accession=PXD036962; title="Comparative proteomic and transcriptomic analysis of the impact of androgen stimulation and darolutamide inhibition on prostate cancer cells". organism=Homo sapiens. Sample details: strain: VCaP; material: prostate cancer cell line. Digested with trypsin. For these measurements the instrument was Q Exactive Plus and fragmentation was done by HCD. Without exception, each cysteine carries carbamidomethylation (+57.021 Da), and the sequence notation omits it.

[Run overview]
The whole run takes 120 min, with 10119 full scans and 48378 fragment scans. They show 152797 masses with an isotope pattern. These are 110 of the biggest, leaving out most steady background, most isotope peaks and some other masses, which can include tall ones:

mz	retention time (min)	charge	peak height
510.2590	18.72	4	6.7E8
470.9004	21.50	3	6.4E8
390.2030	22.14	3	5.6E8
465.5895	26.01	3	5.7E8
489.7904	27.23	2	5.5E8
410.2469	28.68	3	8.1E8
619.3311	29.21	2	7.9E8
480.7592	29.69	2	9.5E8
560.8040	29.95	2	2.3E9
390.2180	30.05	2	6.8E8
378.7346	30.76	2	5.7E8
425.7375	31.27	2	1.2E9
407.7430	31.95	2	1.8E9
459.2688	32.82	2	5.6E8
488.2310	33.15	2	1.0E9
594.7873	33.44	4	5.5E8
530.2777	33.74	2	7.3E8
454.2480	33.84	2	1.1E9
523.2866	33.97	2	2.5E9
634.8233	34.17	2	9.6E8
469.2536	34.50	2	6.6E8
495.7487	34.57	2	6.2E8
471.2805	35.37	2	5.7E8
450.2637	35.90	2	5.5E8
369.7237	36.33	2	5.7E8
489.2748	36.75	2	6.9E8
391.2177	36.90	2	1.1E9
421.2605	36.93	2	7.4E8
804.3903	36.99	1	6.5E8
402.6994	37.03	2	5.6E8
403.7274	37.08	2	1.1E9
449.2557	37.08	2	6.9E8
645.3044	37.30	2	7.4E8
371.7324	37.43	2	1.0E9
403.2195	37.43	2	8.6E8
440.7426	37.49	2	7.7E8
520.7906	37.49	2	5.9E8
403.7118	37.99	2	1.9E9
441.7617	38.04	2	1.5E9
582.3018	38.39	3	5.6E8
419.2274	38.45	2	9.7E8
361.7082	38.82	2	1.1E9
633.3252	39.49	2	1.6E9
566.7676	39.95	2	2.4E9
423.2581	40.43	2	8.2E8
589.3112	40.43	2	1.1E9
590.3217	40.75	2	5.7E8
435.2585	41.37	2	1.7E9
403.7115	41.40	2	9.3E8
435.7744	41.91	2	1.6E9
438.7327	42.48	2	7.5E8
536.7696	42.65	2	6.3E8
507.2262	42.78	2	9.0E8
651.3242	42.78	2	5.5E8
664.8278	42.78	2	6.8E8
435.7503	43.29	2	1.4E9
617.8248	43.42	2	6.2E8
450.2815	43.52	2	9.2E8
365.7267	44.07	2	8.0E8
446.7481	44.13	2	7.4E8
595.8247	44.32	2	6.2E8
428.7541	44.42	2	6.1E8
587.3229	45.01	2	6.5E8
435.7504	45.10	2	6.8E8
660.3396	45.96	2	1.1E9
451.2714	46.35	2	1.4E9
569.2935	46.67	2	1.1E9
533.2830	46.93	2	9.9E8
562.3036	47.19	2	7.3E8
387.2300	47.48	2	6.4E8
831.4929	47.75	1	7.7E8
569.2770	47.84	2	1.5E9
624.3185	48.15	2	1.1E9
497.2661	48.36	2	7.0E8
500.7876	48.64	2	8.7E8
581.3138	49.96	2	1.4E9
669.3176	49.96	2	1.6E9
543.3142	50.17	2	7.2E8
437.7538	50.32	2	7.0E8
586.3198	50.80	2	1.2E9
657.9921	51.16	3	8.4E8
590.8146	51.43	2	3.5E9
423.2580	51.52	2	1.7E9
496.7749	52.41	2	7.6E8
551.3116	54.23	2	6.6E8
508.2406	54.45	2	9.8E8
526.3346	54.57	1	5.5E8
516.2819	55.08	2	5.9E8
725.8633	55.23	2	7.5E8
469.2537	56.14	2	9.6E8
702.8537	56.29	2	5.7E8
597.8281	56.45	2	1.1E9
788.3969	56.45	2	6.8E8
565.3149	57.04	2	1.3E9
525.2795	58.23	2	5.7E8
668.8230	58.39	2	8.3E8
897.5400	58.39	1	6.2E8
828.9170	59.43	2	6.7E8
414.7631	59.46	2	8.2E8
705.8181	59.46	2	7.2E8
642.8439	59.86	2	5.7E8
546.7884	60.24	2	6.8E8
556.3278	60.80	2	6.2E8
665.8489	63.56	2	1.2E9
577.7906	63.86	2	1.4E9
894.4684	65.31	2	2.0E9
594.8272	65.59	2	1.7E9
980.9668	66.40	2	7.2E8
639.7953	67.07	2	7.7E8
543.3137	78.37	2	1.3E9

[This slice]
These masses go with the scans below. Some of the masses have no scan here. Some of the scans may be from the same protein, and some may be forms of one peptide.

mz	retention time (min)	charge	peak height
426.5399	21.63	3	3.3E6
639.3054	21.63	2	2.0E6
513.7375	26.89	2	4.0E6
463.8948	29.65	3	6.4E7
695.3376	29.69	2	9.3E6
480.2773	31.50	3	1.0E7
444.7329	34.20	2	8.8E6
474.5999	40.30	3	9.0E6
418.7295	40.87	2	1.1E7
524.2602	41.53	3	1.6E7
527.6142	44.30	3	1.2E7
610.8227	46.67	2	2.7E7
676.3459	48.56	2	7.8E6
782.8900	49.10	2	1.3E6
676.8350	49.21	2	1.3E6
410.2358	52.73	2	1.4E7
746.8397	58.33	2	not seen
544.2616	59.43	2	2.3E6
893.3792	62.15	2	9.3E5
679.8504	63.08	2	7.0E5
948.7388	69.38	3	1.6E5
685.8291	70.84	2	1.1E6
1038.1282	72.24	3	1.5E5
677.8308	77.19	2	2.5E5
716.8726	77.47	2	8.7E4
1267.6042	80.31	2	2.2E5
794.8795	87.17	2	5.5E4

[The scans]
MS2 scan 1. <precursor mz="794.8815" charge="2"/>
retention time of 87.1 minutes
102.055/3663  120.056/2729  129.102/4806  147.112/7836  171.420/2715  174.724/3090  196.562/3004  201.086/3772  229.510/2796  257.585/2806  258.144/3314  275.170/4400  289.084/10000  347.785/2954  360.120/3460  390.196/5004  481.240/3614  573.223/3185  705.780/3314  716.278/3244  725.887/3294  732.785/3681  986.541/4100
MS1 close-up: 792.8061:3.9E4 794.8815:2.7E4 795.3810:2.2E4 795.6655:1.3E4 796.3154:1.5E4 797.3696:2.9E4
Peaks accounted for: y1 +K = 147.112; y2 +Q = 275.170; y3 +D = 390.196; y8 = 986.541; b2 +[+27.9949]-ME = 289.084; b3 +A = 360.120; y1-H2O = 129.102; y2-NH3 = 258.144; internal-EA = 201.086; imm(E) = 102.055
Leading candidate: [+27.9949]-MEAENLEQLIDQK (confidence 85%)

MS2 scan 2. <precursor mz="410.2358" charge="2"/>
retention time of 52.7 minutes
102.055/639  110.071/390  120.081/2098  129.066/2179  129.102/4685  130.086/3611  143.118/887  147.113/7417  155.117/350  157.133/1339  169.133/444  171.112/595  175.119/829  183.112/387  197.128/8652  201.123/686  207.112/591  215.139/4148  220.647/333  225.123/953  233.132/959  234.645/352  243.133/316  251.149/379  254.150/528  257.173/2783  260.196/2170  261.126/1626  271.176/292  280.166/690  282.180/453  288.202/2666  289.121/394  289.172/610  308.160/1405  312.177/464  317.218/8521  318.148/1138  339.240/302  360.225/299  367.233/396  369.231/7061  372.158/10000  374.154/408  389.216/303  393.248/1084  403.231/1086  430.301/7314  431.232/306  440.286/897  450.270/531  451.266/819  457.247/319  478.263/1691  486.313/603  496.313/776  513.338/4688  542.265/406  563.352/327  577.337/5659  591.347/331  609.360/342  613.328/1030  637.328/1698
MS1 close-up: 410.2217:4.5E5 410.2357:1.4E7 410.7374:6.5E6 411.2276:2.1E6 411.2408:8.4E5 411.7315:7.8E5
Peaks accounted for: y1 +K = 147.113; y2 +L = 260.196; y3 +G = 317.218; y4 +L = 430.301; y5 +M[+15.9949] = 577.337; y5²⁺ = 289.172; b2 +EI = 243.133; y1-H2O = 129.102; y1-NH3 = 130.086; y5-CH4SO = 513.338; y5-CH4SO²⁺ = 257.173; b2-H2O = 225.123; b3-H2O = 372.158; b5-H2O = 542.265; b6-CH4SO = 609.360; a1 = 102.055; a2 = 215.139; internal-LG-CO = 143.118; internal-LG = 171.112; internal-IM[+15.9949]-CO = 233.132; internal-IM[+15.9949] = 261.126; internal-M[+15.9949]LG = 318.148; internal-IM[+15.9949]LG = 431.232
Leading candidate: EIM[+15.9949]LGLK (confidence 99%)

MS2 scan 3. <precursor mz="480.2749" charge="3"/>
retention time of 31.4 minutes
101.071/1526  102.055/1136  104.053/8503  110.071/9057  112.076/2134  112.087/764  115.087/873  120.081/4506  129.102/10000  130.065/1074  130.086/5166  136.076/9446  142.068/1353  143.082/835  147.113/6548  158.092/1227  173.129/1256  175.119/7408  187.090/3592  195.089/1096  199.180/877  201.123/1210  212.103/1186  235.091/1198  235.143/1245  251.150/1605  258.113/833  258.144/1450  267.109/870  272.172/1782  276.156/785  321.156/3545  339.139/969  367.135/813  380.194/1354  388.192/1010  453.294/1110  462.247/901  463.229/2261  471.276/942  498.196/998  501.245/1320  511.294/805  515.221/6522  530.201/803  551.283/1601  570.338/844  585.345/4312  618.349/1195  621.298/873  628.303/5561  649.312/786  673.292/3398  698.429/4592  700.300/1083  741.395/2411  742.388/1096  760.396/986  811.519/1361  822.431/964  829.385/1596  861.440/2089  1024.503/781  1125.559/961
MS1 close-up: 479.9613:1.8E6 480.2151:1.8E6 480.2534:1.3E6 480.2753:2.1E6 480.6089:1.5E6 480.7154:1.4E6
Peaks accounted for: y1 +K = 147.113; y5 = 585.345; y6 +I = 698.429; y7 +L = 811.519; b4 = 515.221; b4²⁺ = 258.113; b5 +I = 628.303; b6 +L = 741.395; y1-H2O = 129.102; y1-NH3 = 130.086; y2-NH3 = 201.123; y4-H2O = 453.294; b4-NH3 = 498.196; a1 = 101.071; imm(R-NH3) = 112.087
Leading candidate: QRDDILINRPAK (confidence 90%)

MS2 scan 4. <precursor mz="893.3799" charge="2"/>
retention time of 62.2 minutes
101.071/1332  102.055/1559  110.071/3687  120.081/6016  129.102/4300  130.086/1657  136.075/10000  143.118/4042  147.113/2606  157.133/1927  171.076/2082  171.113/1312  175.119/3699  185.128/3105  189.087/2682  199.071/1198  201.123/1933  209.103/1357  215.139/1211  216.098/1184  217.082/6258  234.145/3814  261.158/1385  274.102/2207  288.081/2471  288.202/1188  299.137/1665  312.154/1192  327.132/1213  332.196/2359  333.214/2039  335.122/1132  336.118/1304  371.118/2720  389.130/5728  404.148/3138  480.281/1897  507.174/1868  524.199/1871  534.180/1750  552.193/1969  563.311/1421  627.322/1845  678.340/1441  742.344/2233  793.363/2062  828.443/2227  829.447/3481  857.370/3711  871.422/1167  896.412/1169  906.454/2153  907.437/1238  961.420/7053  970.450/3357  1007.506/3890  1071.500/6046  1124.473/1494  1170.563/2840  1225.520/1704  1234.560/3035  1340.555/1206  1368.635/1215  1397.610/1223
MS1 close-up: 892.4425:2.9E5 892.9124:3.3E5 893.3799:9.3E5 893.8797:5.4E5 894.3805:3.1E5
Peaks accounted for: y1 +K = 147.113; y2 +S = 234.145; y3 +V = 333.214; y4 +F = 480.281; y5 +M[+15.9949] = 627.322; y6 +D = 742.344; y7 +D = 857.370; y8 +L = 970.450; y9 +T = 1071.500; y10 +Y = 1234.560; b2 +TD = 217.082; b3 +G = 274.102; b4 +D = 389.130; b5 +Y = 552.193; y1-H2O = 129.102; y1-NH3 = 130.086; y6-CH4SO = 678.340; y8-CH4SO = 906.454; y9-CH4SO = 1007.506; y10-CH4SO = 1170.563; b2-H2O = 199.071; b4-H2O = 371.118; b5-H2O = 534.180; a2 = 189.087; a5 = 524.199; internal-TL = 215.139; internal-DGD = 288.081; internal-YY-CO = 299.137; internal-YY = 327.132; internal-GDY = 336.118; imm(F) = 120.081; imm(Y) = 136.075
Leading candidate: TDGDYYTLDDM[+15.9949]FVSK (confidence 99%)

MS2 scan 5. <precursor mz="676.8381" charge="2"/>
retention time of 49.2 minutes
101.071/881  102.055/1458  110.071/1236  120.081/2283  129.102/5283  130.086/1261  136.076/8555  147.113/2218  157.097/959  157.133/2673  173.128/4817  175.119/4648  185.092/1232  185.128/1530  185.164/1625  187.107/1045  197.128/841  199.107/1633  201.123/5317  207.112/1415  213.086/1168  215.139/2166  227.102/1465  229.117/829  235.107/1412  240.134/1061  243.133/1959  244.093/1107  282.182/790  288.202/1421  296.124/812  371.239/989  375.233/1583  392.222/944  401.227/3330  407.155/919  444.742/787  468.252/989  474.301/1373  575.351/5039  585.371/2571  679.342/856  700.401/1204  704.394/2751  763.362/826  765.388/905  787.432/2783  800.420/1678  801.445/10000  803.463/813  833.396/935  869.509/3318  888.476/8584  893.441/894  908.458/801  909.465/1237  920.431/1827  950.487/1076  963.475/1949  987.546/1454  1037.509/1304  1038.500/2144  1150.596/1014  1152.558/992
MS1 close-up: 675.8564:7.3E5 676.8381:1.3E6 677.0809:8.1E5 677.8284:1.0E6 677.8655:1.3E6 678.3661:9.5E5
Peaks accounted for: y1 +R = 175.119; y3 +PV = 371.239; y5 +TL = 585.371; y6 +N[+0.9840] = 700.401; y7 +S = 787.432; y8 +Y = 950.487; y9 +S = 1037.509; y10 +D = 1152.558; b2 +LS = 201.123; a2 = 173.128; imm(Y) = 136.076
Leading candidate: LSDSYSN[+0.9840]TLPVR (confidence 99%)

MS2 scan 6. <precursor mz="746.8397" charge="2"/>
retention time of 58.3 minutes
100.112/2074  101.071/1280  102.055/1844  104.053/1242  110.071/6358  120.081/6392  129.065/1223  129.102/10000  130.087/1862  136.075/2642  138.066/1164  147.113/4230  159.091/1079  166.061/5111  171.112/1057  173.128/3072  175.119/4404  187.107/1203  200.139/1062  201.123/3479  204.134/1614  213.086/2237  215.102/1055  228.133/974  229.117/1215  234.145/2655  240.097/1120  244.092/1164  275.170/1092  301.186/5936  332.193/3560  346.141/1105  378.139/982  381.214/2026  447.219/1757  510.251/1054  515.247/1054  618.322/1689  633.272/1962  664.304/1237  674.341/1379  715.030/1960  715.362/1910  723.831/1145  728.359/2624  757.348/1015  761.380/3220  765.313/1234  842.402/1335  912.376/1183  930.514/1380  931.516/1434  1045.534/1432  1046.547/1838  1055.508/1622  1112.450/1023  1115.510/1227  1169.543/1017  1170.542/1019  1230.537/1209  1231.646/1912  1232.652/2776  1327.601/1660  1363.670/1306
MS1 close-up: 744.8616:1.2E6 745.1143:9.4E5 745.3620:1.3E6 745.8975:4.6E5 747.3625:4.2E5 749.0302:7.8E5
Peaks accounted for: y1 +K = 147.113; y2 +S = 234.145; y3 +F = 381.214; y4 +E = 510.251; y6 +FA = 728.359; y7 +N = 842.402; y12 = 1327.601; y12²⁺ = 664.304; b1 +[+27.9949]-H = 166.061; b3 +PD = 378.139; b7 = 765.313; b8 +F = 912.376; b10 +AE = 1112.450; y1-H2O = 129.102; y1-NH3 = 130.087; b6-H2O = 633.272; a1 = 138.066; imm(E) = 102.055; imm(H) = 110.071; imm(F) = 120.081
Leading candidate: [+27.9949]-HPDSSVNFAEFSK (confidence 90%)

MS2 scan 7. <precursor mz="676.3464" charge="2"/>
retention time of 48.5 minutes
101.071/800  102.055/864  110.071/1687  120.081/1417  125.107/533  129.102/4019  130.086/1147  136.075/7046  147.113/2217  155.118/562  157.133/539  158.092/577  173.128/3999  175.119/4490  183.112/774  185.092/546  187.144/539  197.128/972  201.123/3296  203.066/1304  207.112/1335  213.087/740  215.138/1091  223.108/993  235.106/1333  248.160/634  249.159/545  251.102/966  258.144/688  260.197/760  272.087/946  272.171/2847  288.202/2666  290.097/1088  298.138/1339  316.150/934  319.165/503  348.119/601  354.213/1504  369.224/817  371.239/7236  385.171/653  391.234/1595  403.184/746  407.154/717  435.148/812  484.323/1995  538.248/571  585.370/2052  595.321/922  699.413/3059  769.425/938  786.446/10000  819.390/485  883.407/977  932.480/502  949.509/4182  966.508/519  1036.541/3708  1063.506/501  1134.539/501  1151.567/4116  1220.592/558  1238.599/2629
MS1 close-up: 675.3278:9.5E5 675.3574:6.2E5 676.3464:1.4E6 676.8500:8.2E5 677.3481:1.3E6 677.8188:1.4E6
Relative to scan 5, this peptide measures about 0.98 Da lighter. Shared peaks include scan 5's b2, y1, y3 and y5. Moved by the same mass: scan 5's y6 to 699.413, y7 to 786.446, y8 to 949.509, y9 to 1036.541, y10 to 1151.567.
Peaks accounted for: y1 +R = 175.119; y3 +PV = 371.239; y4 +L = 484.323; y5 +T = 585.370; y6 +N = 699.413; y7 +S = 786.446; y8 +Y = 949.509; y9 +S = 1036.541; y10 +D = 1151.567; y11 +S = 1238.599; b2 +LS = 201.123; b3 +D = 316.150; b4 +S = 403.184; y1-NH3 = 158.092; y3-NH3 = 354.213; y7-NH3 = 769.425; y8-NH3 = 932.480; y10-NH3 = 1134.539; y11-H2O = 1220.592; b2-H2O = 183.112; b3-H2O = 298.138; b4-H2O = 385.171; a2 = 173.128; internal-TL-CO = 187.144; internal-PV = 197.128; internal-SD = 203.066; internal-TL = 215.138; internal-SY-CO = 223.108; internal-SY = 251.102; internal-SDS-H2O = 272.087; internal-SDS = 290.097; imm(Y) = 136.075
Leading candidate: LSDSYSNTLPVR (confidence 99%)

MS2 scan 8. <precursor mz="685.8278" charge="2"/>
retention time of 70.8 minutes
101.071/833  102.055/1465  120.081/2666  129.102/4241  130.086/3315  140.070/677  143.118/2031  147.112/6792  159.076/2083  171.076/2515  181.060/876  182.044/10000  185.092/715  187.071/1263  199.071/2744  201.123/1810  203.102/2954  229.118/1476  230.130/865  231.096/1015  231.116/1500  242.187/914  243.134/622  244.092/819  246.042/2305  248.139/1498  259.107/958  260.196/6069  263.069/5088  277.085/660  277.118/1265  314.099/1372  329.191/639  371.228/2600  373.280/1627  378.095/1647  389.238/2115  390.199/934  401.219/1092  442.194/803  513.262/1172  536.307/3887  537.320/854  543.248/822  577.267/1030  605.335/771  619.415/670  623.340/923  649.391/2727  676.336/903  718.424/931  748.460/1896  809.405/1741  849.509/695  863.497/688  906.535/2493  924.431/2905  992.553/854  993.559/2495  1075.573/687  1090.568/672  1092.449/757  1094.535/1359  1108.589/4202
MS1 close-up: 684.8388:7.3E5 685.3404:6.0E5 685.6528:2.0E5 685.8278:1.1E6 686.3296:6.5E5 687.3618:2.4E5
Peaks accounted for: y1 +K = 147.112; y2 +I = 260.196; y3 +E = 389.238; y4 +F = 536.307; y5 +L = 649.391; y6 +V = 748.460; y7 +T = 849.509; y8 +G = 906.535; y9 +S = 993.559; y10 +D = 1108.589; b2 +DM[+15.9949] = 263.069; b3 +D = 378.095; y1-H2O = 129.102; y1-NH3 = 130.086; y2-H2O = 242.187; y3-H2O = 371.228; y10-H2O = 1090.568; b2-CH4SO = 199.071; b3-CH4SO = 314.099; internal-GT = 159.076; internal-TV = 201.123; internal-EI = 243.134; internal-FE-H2O = 259.107; internal-FE = 277.118; internal-LFE = 390.199; imm(E) = 102.055; imm(F) = 120.081
Leading candidate: DM[+15.9949]DSGTVLFEIK (confidence 99%)

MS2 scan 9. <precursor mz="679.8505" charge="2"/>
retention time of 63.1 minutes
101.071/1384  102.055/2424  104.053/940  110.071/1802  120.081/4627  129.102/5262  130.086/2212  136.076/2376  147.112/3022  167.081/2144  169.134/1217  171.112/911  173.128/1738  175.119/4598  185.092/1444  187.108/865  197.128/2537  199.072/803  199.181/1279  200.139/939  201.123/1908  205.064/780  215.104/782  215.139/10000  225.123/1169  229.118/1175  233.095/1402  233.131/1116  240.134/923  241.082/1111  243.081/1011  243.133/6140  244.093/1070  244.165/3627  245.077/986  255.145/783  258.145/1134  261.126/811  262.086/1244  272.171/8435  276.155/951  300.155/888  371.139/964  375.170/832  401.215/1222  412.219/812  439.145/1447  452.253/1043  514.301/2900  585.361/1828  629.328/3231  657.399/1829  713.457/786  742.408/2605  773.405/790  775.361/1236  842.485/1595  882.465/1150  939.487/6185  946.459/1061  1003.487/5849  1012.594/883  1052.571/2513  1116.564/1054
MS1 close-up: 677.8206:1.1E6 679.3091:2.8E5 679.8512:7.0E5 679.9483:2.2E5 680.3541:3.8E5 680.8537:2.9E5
Peaks accounted for: y1 +R = 175.119; y2 +P = 272.171; y3 +E = 401.215; y4 +I = 514.301; y5 +D = 629.328; y6 +L = 742.408; y8 +GM[+15.9949] = 946.459; y9 +G = 1003.487; y10 +I = 1116.564; b2 +EI = 243.133; y2-NH3 = 255.145; y8-CH4SO = 882.465; y9-CH4SO = 939.487; y10-CH4SO = 1052.571; b2-H2O = 225.123; b5-H2O = 452.253; a1 = 102.055; a2 = 215.139; internal-IG = 171.112; internal-LD-CO = 201.123; internal-GM[+15.9949] = 205.064; internal-LD = 229.118; internal-M[+15.9949]L-CO = 233.131; internal-M[+15.9949]L = 261.126; internal-GGM[+15.9949] = 262.086; internal-IGGM[+15.9949] = 375.170; imm(M) = 104.053
Leading candidate: EIIGGM[+15.9949]LDIEPR (confidence 99%)

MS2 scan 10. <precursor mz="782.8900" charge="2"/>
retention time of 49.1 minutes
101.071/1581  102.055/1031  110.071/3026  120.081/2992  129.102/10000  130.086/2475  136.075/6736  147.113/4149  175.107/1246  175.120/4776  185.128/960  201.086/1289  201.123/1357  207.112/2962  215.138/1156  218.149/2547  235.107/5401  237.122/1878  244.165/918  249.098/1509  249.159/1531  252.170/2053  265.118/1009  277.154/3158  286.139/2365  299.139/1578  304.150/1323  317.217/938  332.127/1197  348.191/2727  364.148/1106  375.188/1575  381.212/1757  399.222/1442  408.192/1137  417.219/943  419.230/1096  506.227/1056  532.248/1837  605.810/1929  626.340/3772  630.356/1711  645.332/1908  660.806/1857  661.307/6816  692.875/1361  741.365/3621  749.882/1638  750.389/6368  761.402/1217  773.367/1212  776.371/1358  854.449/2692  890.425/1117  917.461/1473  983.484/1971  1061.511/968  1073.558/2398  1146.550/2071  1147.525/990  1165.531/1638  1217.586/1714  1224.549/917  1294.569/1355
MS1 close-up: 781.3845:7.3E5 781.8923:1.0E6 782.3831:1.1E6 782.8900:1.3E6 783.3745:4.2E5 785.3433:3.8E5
Peaks accounted for: y1 +R = 175.120; y5 = 626.340; y6 +N[+0.9840] = 741.365; y7 +L = 854.449; y8 +E = 983.484; y9 +Y = 1146.550; y10 +A = 1217.586; b2 +AY = 235.107; b3 +I = 348.191; b4 +A = 419.230; a2 = 207.112; internal-AYE = 364.148; imm(Q) = 101.071; imm(E) = 102.055; imm(H) = 110.071; imm(Y) = 136.075
Leading candidate: AYIAYELN[+0.9840]SVQHR (confidence 99%)

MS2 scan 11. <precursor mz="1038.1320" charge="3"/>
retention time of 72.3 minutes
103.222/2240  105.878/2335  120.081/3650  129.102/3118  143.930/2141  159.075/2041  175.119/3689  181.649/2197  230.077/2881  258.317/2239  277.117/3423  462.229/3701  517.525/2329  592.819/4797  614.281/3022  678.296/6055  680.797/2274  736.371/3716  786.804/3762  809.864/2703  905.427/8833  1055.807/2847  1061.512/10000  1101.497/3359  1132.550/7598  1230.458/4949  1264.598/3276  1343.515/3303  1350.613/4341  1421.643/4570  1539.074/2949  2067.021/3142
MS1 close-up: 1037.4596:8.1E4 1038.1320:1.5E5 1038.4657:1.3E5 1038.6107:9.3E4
Peaks accounted for: y1 +R = 175.119; y4 +ESA = 462.229; y6 +SE = 678.296; y8 +NL = 905.427; y10 +GV = 1061.512; y11 +A = 1132.550; y13 +SM = 1350.613; y14 +A = 1421.643; y16-NH3²⁺ = 809.864; b12-H2O = 1230.458; b13-H2O = 1343.515; b15-H2O²⁺ = 786.804; internal-AS = 159.075; internal-ND = 230.077; imm(F) = 120.081
Leading candidate: EPGGGSFRDDDDINDVASMAGVNLSEESAR isolated at M+2 (confidence 85%)

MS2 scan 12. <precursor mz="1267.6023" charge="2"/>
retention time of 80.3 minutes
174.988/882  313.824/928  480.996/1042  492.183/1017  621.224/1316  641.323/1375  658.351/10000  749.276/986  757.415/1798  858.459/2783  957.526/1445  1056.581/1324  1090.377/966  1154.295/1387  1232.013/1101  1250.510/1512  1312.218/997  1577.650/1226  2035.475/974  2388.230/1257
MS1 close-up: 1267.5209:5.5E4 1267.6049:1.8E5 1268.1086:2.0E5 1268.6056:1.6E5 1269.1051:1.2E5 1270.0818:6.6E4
Peaks accounted for: y6 = 658.351; y7 +V = 757.415; y8 +T = 858.459; y9 +V = 957.526; y10 +V = 1056.581; b4 = 492.183; b5 +E = 621.224; b6 +Q = 749.276; b11 = 1250.510; b14 +LDV = 1577.650; y6-NH3 = 641.323
Leading candidate: [-17.0265]-QHNEEQSGDELLDVVTVPSGELR (confidence 90%)

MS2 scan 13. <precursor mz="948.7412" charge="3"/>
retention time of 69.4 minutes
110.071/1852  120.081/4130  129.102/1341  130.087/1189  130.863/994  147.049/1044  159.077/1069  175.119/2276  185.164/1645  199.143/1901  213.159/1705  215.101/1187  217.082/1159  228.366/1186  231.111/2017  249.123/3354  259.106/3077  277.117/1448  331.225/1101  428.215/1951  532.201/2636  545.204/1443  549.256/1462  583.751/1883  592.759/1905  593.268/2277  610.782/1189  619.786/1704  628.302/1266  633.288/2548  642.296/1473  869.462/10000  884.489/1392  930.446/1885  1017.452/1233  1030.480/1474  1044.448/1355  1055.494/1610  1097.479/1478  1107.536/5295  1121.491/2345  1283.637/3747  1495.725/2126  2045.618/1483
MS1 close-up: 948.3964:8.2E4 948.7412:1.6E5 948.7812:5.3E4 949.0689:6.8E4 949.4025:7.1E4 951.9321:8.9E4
Peaks accounted for: nothing assigned
Leading candidate: no peptide assigned

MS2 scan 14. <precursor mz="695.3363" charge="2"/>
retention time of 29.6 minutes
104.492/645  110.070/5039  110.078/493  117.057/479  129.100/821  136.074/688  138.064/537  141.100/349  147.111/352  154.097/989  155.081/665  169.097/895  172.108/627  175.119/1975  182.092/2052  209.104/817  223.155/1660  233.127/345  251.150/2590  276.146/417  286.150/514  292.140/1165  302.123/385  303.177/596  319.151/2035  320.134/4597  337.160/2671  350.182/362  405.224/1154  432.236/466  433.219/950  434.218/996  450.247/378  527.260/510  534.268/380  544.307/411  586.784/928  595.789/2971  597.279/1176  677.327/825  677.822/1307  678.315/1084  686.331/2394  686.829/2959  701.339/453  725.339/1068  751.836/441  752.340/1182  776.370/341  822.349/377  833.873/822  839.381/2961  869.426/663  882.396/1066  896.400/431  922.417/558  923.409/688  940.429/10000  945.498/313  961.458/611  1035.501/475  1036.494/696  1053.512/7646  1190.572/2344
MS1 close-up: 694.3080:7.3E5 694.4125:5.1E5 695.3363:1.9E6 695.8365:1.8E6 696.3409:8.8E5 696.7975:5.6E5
Peaks accounted for: y1 +R = 175.119; y2 +Q = 303.177; y3 +M = 434.218; y4 +Y = 597.279; y5 +Q = 725.339; y6 +N = 839.381; y7 +T = 940.429; y8 +L = 1053.512; y8²⁺ = 527.260; y9 +H = 1190.572; y9²⁺ = 595.789; b3 +QAH = 337.160; b4 +L = 450.247; y2-NH3 = 286.150; y6-NH3 = 822.349; y7-H2O = 922.417; y7-NH3 = 923.409; y8-H2O = 1035.501; y8-NH3 = 1036.494; y9-H2O²⁺ = 586.784; b2-H2O = 182.092; b3-H2O = 319.151; b3-NH3 = 320.134; b4-H2O = 432.236; b4-NH3 = 433.219; b5-NH3 = 534.268; b7-NH3 = 776.370; a2 = 172.108; precursor-H2O²⁺ = 686.331; precursor-NH3²⁺ = 686.829; internal-AH = 209.104; internal-HL-CO = 223.155; internal-HL = 251.150; imm(H) = 110.070; imm(Y) = 136.074
Leading candidate: QAHLTNQYMQR (confidence 99%)

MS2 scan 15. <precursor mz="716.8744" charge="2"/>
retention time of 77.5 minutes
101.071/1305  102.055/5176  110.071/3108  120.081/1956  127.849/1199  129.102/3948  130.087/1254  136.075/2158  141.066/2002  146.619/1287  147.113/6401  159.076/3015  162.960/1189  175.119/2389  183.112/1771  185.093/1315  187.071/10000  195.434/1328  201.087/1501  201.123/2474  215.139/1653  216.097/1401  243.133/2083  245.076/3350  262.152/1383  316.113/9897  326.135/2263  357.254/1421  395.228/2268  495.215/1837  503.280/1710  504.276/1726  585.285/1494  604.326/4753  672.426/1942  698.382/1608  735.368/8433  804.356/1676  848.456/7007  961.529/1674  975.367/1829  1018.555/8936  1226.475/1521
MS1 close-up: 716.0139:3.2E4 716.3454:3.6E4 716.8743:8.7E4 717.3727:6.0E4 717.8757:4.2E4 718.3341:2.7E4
Peaks accounted for: y1 +K = 147.113; y4 +NLE = 503.280; y5 +T = 604.326; y6 +M = 735.368; y7 +I = 848.456; y8 +L = 961.529; y9 +G = 1018.555; b2 +AD = 187.071; b3 +E = 316.113; b6 +VGL = 585.285; y1-H2O = 129.102; y1-NH3 = 130.087; a2 = 159.076; internal-LE-CO = 215.139; internal-TN = 216.097; internal-LE = 243.133; internal-DE = 245.076; imm(E) = 102.055
Leading candidate: ADEVGLIMTNLEK (confidence 99%)

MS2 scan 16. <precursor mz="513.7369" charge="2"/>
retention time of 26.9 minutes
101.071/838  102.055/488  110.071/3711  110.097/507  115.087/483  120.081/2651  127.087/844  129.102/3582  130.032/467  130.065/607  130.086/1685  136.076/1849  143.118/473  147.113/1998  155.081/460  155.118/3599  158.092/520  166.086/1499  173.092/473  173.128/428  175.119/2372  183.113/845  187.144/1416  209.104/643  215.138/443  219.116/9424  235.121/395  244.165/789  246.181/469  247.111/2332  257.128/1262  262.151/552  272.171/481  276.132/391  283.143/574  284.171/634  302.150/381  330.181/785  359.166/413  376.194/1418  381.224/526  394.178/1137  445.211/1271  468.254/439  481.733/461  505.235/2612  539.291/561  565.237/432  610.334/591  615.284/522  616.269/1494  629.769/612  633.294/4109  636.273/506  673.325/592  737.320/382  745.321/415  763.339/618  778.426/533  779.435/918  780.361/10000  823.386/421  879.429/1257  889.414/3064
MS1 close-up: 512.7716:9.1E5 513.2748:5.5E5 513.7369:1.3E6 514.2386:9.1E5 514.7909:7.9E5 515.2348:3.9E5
Peaks accounted for: y1 +R = 175.119; y2 +S = 262.151; y3 +N = 376.194; y4 +E = 505.235; y5 +Q = 633.294; y6 +F = 780.361; y7 +V = 879.429; b2 +M[+15.9949]V = 247.111; b3 +F = 394.178; y1-NH3 = 158.092; y3-NH3 = 359.166; y5-H2O = 615.284; y5-NH3 = 616.269; y6-NH3 = 763.339; b2-CH4SO = 183.113; b3-CH4SO = 330.181; a2 = 219.116; internal-FQ = 276.132; imm(Q) = 101.071; imm(E) = 102.055; imm(F) = 120.081
Leading candidate: M[+15.9949]VFQENSR (confidence 99%)

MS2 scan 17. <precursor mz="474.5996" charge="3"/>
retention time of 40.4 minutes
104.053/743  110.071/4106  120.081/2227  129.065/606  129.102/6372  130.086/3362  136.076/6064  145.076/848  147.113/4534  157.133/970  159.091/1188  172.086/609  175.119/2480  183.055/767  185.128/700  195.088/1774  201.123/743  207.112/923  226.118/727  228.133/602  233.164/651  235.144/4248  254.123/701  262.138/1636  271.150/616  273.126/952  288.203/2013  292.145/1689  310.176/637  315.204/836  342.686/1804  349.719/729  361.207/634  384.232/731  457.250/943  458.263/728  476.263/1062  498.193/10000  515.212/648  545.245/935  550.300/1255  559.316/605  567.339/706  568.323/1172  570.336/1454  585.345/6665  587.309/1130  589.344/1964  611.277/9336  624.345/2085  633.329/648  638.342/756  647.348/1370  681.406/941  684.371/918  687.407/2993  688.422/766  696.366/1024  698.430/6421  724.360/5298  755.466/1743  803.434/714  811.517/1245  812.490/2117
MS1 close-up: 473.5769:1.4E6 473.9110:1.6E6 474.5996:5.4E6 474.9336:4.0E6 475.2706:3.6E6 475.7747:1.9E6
Against scan 3, the neutral mass is about 17.03 Da lighter. Shared peaks include scan 3's y1, y5, y6 and y7. Moved by the same mass: scan 3's b4 to 498.193, b5 to 611.277, b6 to 724.360.
Peaks accounted for: y1 +K = 147.113; y3 +PA = 315.204; y5 +NR = 585.345; y6 +I = 698.430; y6²⁺ = 349.719; y7 +L = 811.517; b4 = 498.193; b5 +I = 611.277; b6 +L = 724.360; b11²⁺ = 638.342; y1-H2O = 129.102; y1-NH3 = 130.086; y2-NH3 = 201.123; y5-NH3 = 568.323; y6-NH3 = 681.406; a6 = 696.366; internal-IN = 228.133; internal-NR = 271.150; internal-INR = 384.232
Leading candidate: [-17.0265]-QRDDILINRPAK (confidence 99%)

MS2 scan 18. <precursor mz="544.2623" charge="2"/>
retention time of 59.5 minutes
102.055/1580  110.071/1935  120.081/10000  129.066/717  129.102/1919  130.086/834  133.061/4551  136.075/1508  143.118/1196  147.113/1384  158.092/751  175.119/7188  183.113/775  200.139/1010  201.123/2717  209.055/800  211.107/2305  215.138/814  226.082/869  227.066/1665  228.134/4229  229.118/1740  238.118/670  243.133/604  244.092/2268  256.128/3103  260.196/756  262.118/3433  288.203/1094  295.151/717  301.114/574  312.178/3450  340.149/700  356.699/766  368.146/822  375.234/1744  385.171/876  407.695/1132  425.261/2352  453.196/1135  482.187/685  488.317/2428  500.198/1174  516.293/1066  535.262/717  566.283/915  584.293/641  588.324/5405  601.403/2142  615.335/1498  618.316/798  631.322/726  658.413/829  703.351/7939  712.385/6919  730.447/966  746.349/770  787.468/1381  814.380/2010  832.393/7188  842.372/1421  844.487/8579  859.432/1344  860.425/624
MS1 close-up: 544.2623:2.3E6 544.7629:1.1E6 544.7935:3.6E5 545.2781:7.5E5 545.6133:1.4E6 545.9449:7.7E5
Peaks accounted for: y1 +R = 175.119; y2 +H = 312.178; y3 +I = 425.261; y4 +Y = 588.324; y5 +D = 703.351; y6 +E = 832.393; b2 +[+27.9949]-NI = 256.128; b3 +E = 385.171; b4 +D = 500.198; y1-NH3 = 158.092; y2-NH3 = 295.151; y6-H2O = 814.380; y6-H2O²⁺ = 407.695; b2-H2O = 238.118; b3-NH3 = 368.146; b4-H2O = 482.187; a2 = 228.134; imm(E) = 102.055; imm(H) = 110.071; imm(Y) = 136.075
Leading candidate: [+27.9949]-NIEDYIHR (confidence 80%)

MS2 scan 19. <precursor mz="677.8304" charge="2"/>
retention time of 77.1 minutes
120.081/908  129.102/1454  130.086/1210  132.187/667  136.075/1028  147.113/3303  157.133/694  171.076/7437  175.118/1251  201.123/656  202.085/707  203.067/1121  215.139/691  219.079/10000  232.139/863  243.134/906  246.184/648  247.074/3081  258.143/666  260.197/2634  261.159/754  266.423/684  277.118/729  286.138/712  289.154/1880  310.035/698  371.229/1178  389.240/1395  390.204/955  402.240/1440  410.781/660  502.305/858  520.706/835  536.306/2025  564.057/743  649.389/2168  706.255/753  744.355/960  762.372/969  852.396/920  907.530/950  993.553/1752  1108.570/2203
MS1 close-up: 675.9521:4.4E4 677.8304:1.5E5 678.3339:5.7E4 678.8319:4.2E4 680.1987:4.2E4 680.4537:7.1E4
Compared with scan 8, the neutral mass is about 15.99 Da lighter. The peaks in common include scan 8's y1, y2, y3, y4, y5, y9 and y10. Moved by the same mass: scan 8's b2 to 247.074.
Peaks accounted for: y1 +K = 147.113; y2 +I = 260.197; y3 +E = 389.240; y4 +F = 536.306; y5 +L = 649.389; y9 = 993.553; y10 +D = 1108.570; b2 +DM = 247.074; y1-H2O = 129.102; y1-NH3 = 130.086; y3-H2O = 371.229; a2 = 219.079; internal-TV = 201.123; internal-DS = 203.067; internal-EI-CO = 215.139; internal-EI = 243.134; internal-GTV = 258.143; internal-LF = 261.159; internal-FE = 277.118; internal-LFE = 390.204; imm(F) = 120.081
Leading candidate: DMDSGTVLFEIK (confidence 99%)

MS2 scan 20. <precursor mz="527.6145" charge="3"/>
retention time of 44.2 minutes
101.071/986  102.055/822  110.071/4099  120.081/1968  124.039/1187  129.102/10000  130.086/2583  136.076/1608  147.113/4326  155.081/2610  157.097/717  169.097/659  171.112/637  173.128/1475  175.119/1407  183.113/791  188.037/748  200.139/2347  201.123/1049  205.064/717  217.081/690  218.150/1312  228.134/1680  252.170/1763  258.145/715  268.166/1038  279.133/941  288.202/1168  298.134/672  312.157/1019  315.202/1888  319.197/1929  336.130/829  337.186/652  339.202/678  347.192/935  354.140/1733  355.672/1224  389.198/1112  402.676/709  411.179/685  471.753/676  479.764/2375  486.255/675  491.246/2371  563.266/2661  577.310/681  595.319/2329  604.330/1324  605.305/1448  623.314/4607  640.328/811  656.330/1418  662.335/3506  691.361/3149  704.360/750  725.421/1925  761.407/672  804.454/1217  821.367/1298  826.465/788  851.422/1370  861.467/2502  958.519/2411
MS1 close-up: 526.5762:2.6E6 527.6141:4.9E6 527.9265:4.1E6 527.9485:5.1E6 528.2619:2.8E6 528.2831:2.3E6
Peaks accounted for: y1 +K = 147.113; y2 +A = 218.150; y3 +T = 319.197; y5 +GD = 491.246; y6 +I = 604.330; y7 +S = 691.361; y9 +GL = 861.467; y10 +P = 958.519; y10²⁺ = 479.764; y13²⁺ +SEH = 656.330; b4 = 486.255; b5 +H = 623.314; b5²⁺ = 312.157; b7²⁺ +PG = 389.198; y1-H2O = 129.102; y1-NH3 = 130.086; y2-H2O = 200.139; y2-NH3 = 201.123; b2-H2O = 252.170; b3-H2O = 339.202; b5-H2O = 605.305; a5 = 595.319; internal-PG = 155.081; internal-GL = 171.112; internal-SE = 217.081; internal-GLS = 258.145; internal-PGL = 268.166; internal-SEH-H2O = 336.130; internal-SEH = 354.140; imm(E) = 102.055; imm(H) = 110.071
Leading candidate: [+27.9949]-IKSEHPGLSIGDTAK (confidence 90%)

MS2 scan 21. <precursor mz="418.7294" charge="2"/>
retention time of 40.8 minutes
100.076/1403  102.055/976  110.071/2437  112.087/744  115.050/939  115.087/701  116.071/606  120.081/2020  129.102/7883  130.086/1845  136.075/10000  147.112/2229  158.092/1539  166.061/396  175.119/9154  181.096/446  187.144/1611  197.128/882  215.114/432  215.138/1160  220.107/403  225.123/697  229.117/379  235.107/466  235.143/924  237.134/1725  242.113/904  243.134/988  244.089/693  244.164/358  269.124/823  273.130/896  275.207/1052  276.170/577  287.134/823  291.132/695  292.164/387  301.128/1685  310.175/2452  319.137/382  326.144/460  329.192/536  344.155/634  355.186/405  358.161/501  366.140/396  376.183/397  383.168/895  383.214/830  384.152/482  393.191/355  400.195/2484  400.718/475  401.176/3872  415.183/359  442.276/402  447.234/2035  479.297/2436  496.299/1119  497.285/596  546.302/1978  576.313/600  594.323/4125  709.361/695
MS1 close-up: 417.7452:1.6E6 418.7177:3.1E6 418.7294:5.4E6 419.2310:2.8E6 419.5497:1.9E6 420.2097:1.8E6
Peaks accounted for: y1 +K = 147.112; y2 +K = 275.207; y4 +GF = 479.297; y5 +D = 594.323; b2 +[+27.9949]-TL = 243.134; b3 +D = 358.161; b4 +G = 415.183; y1-H2O = 129.102; y1-NH3 = 130.086; y5-H2O = 576.313; b2-H2O = 225.123; a1 = 102.055; a2 = 215.138; imm(F) = 120.081
Leading candidate: [+27.9949]-TLDGFKK (confidence 85%)

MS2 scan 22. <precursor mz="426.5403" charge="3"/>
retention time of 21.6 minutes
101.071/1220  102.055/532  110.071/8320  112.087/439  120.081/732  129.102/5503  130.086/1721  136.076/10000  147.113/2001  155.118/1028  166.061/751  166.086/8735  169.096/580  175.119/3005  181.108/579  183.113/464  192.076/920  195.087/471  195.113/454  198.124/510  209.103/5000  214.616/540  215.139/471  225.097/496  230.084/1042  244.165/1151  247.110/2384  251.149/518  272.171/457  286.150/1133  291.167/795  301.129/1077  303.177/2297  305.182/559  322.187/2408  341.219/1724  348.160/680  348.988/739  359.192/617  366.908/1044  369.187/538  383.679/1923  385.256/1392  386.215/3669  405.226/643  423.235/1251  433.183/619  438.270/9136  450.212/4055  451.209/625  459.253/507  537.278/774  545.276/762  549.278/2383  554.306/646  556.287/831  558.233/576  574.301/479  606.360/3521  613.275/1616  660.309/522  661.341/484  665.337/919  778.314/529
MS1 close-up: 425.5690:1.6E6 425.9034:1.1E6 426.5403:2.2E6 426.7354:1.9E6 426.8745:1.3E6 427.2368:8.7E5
Relative to scan 14, this peptide measures about 112.06 Da lighter. Shared peaks include scan 14's y1 and y2. Shifted by that mass: that scan's y5 to 613.275 (y4 here).
Peaks accounted for: y1 +R = 175.119; y2 +Q = 303.177; y3 +M[+15.9949] = 450.212; y4 +Y = 613.275; b2 +AH = 209.103; b3 +L = 322.187; b4 +T = 423.235; b5 +N = 537.278; b6 +Q = 665.337; y2-NH3 = 286.150; y3-CH4SO = 386.215; y3-NH3 = 433.183; y4-CH4SO = 549.278; b4-H2O = 405.226; a2 = 181.108; imm(Q) = 101.071; imm(H) = 110.071; imm(R-NH3) = 112.087; imm(Y) = 136.076
Leading candidate: AHLTNQYM[+15.9949]QR (confidence 99%)

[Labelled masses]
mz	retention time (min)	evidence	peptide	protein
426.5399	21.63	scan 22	AHLTNQYM[+15.9949]QR	PABPC1 (or a close relative)
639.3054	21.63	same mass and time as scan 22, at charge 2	AHLTNQYM[+15.9949]QR	PABPC1 (or a close relative)
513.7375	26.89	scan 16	M[+15.9949]VFQENSR	PTPN11
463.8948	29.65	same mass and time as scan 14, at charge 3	QAHLTNQYMQR	PABPC1
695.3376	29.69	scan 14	QAHLTNQYMQR	PABPC1
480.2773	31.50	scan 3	QRDDILINRPAK	UTP15
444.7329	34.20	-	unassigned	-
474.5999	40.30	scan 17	[-17.0265]-QRDDILINRPAK	UTP15
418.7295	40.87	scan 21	[+27.9949]-TLDGFKK	P4HB
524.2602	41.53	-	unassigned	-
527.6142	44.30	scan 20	[+27.9949]-IKSEHPGLSIGDTAK	HMGB2
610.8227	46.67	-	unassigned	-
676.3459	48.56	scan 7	LSDSYSNTLPVR	BAIAP2
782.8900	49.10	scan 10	AYIAYELN[+0.9840]SVQHR	ACACA
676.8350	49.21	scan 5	LSDSYSN[+0.9840]TLPVR	BAIAP2
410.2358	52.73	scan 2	EIM[+15.9949]LGLK	GFPT1
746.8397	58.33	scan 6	[+27.9949]-HPDSSVNFAEFSK	HMGB2
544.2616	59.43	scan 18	[+27.9949]-NIEDYIHR (uncertain)	DDX23, if the peptide is right
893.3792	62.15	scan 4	TDGDYYTLDDM[+15.9949]FVSK	CWF19L2
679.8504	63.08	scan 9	EIIGGM[+15.9949]LDIEPR	CWF19L2
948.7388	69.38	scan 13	unassigned	-
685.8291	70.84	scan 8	DM[+15.9949]DSGTVLFEIK	UNC119
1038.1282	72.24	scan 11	EPGGGSFRDDDDINDVASMAGVNLSEESAR isolated at M+2	TAF4
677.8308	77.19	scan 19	DMDSGTVLFEIK	UNC119
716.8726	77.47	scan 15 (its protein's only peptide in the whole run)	ADEVGLIMTNLEK	CUX2 (rests on one peptide)
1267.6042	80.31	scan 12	[-17.0265]-QHNEEQSGDELLDVVTVPSGELR	FANCI
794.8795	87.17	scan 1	[+27.9949]-MEAENLEQLIDQK	LAMC1

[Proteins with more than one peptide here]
- Scans 4 and 9: 2 peptides of CWF19-like protein 2 (CWF19L2, Q2TBE0). These scans cover residues 629-643 and 848-859 of its 894 residues.
- Scans 6 and 20: 2 peptides of High mobility group protein B2 (HMGB2, P26583). These scans cover residues 31-43 and 113-127 of its 209 residues.
- Scans 14 and 22: 2 peptides of Polyadenylate-binding protein 1 (PABPC1, P11940). These scans cover residues 375-385 of its 636 residues. 1 of the peptides could also come from a close relative.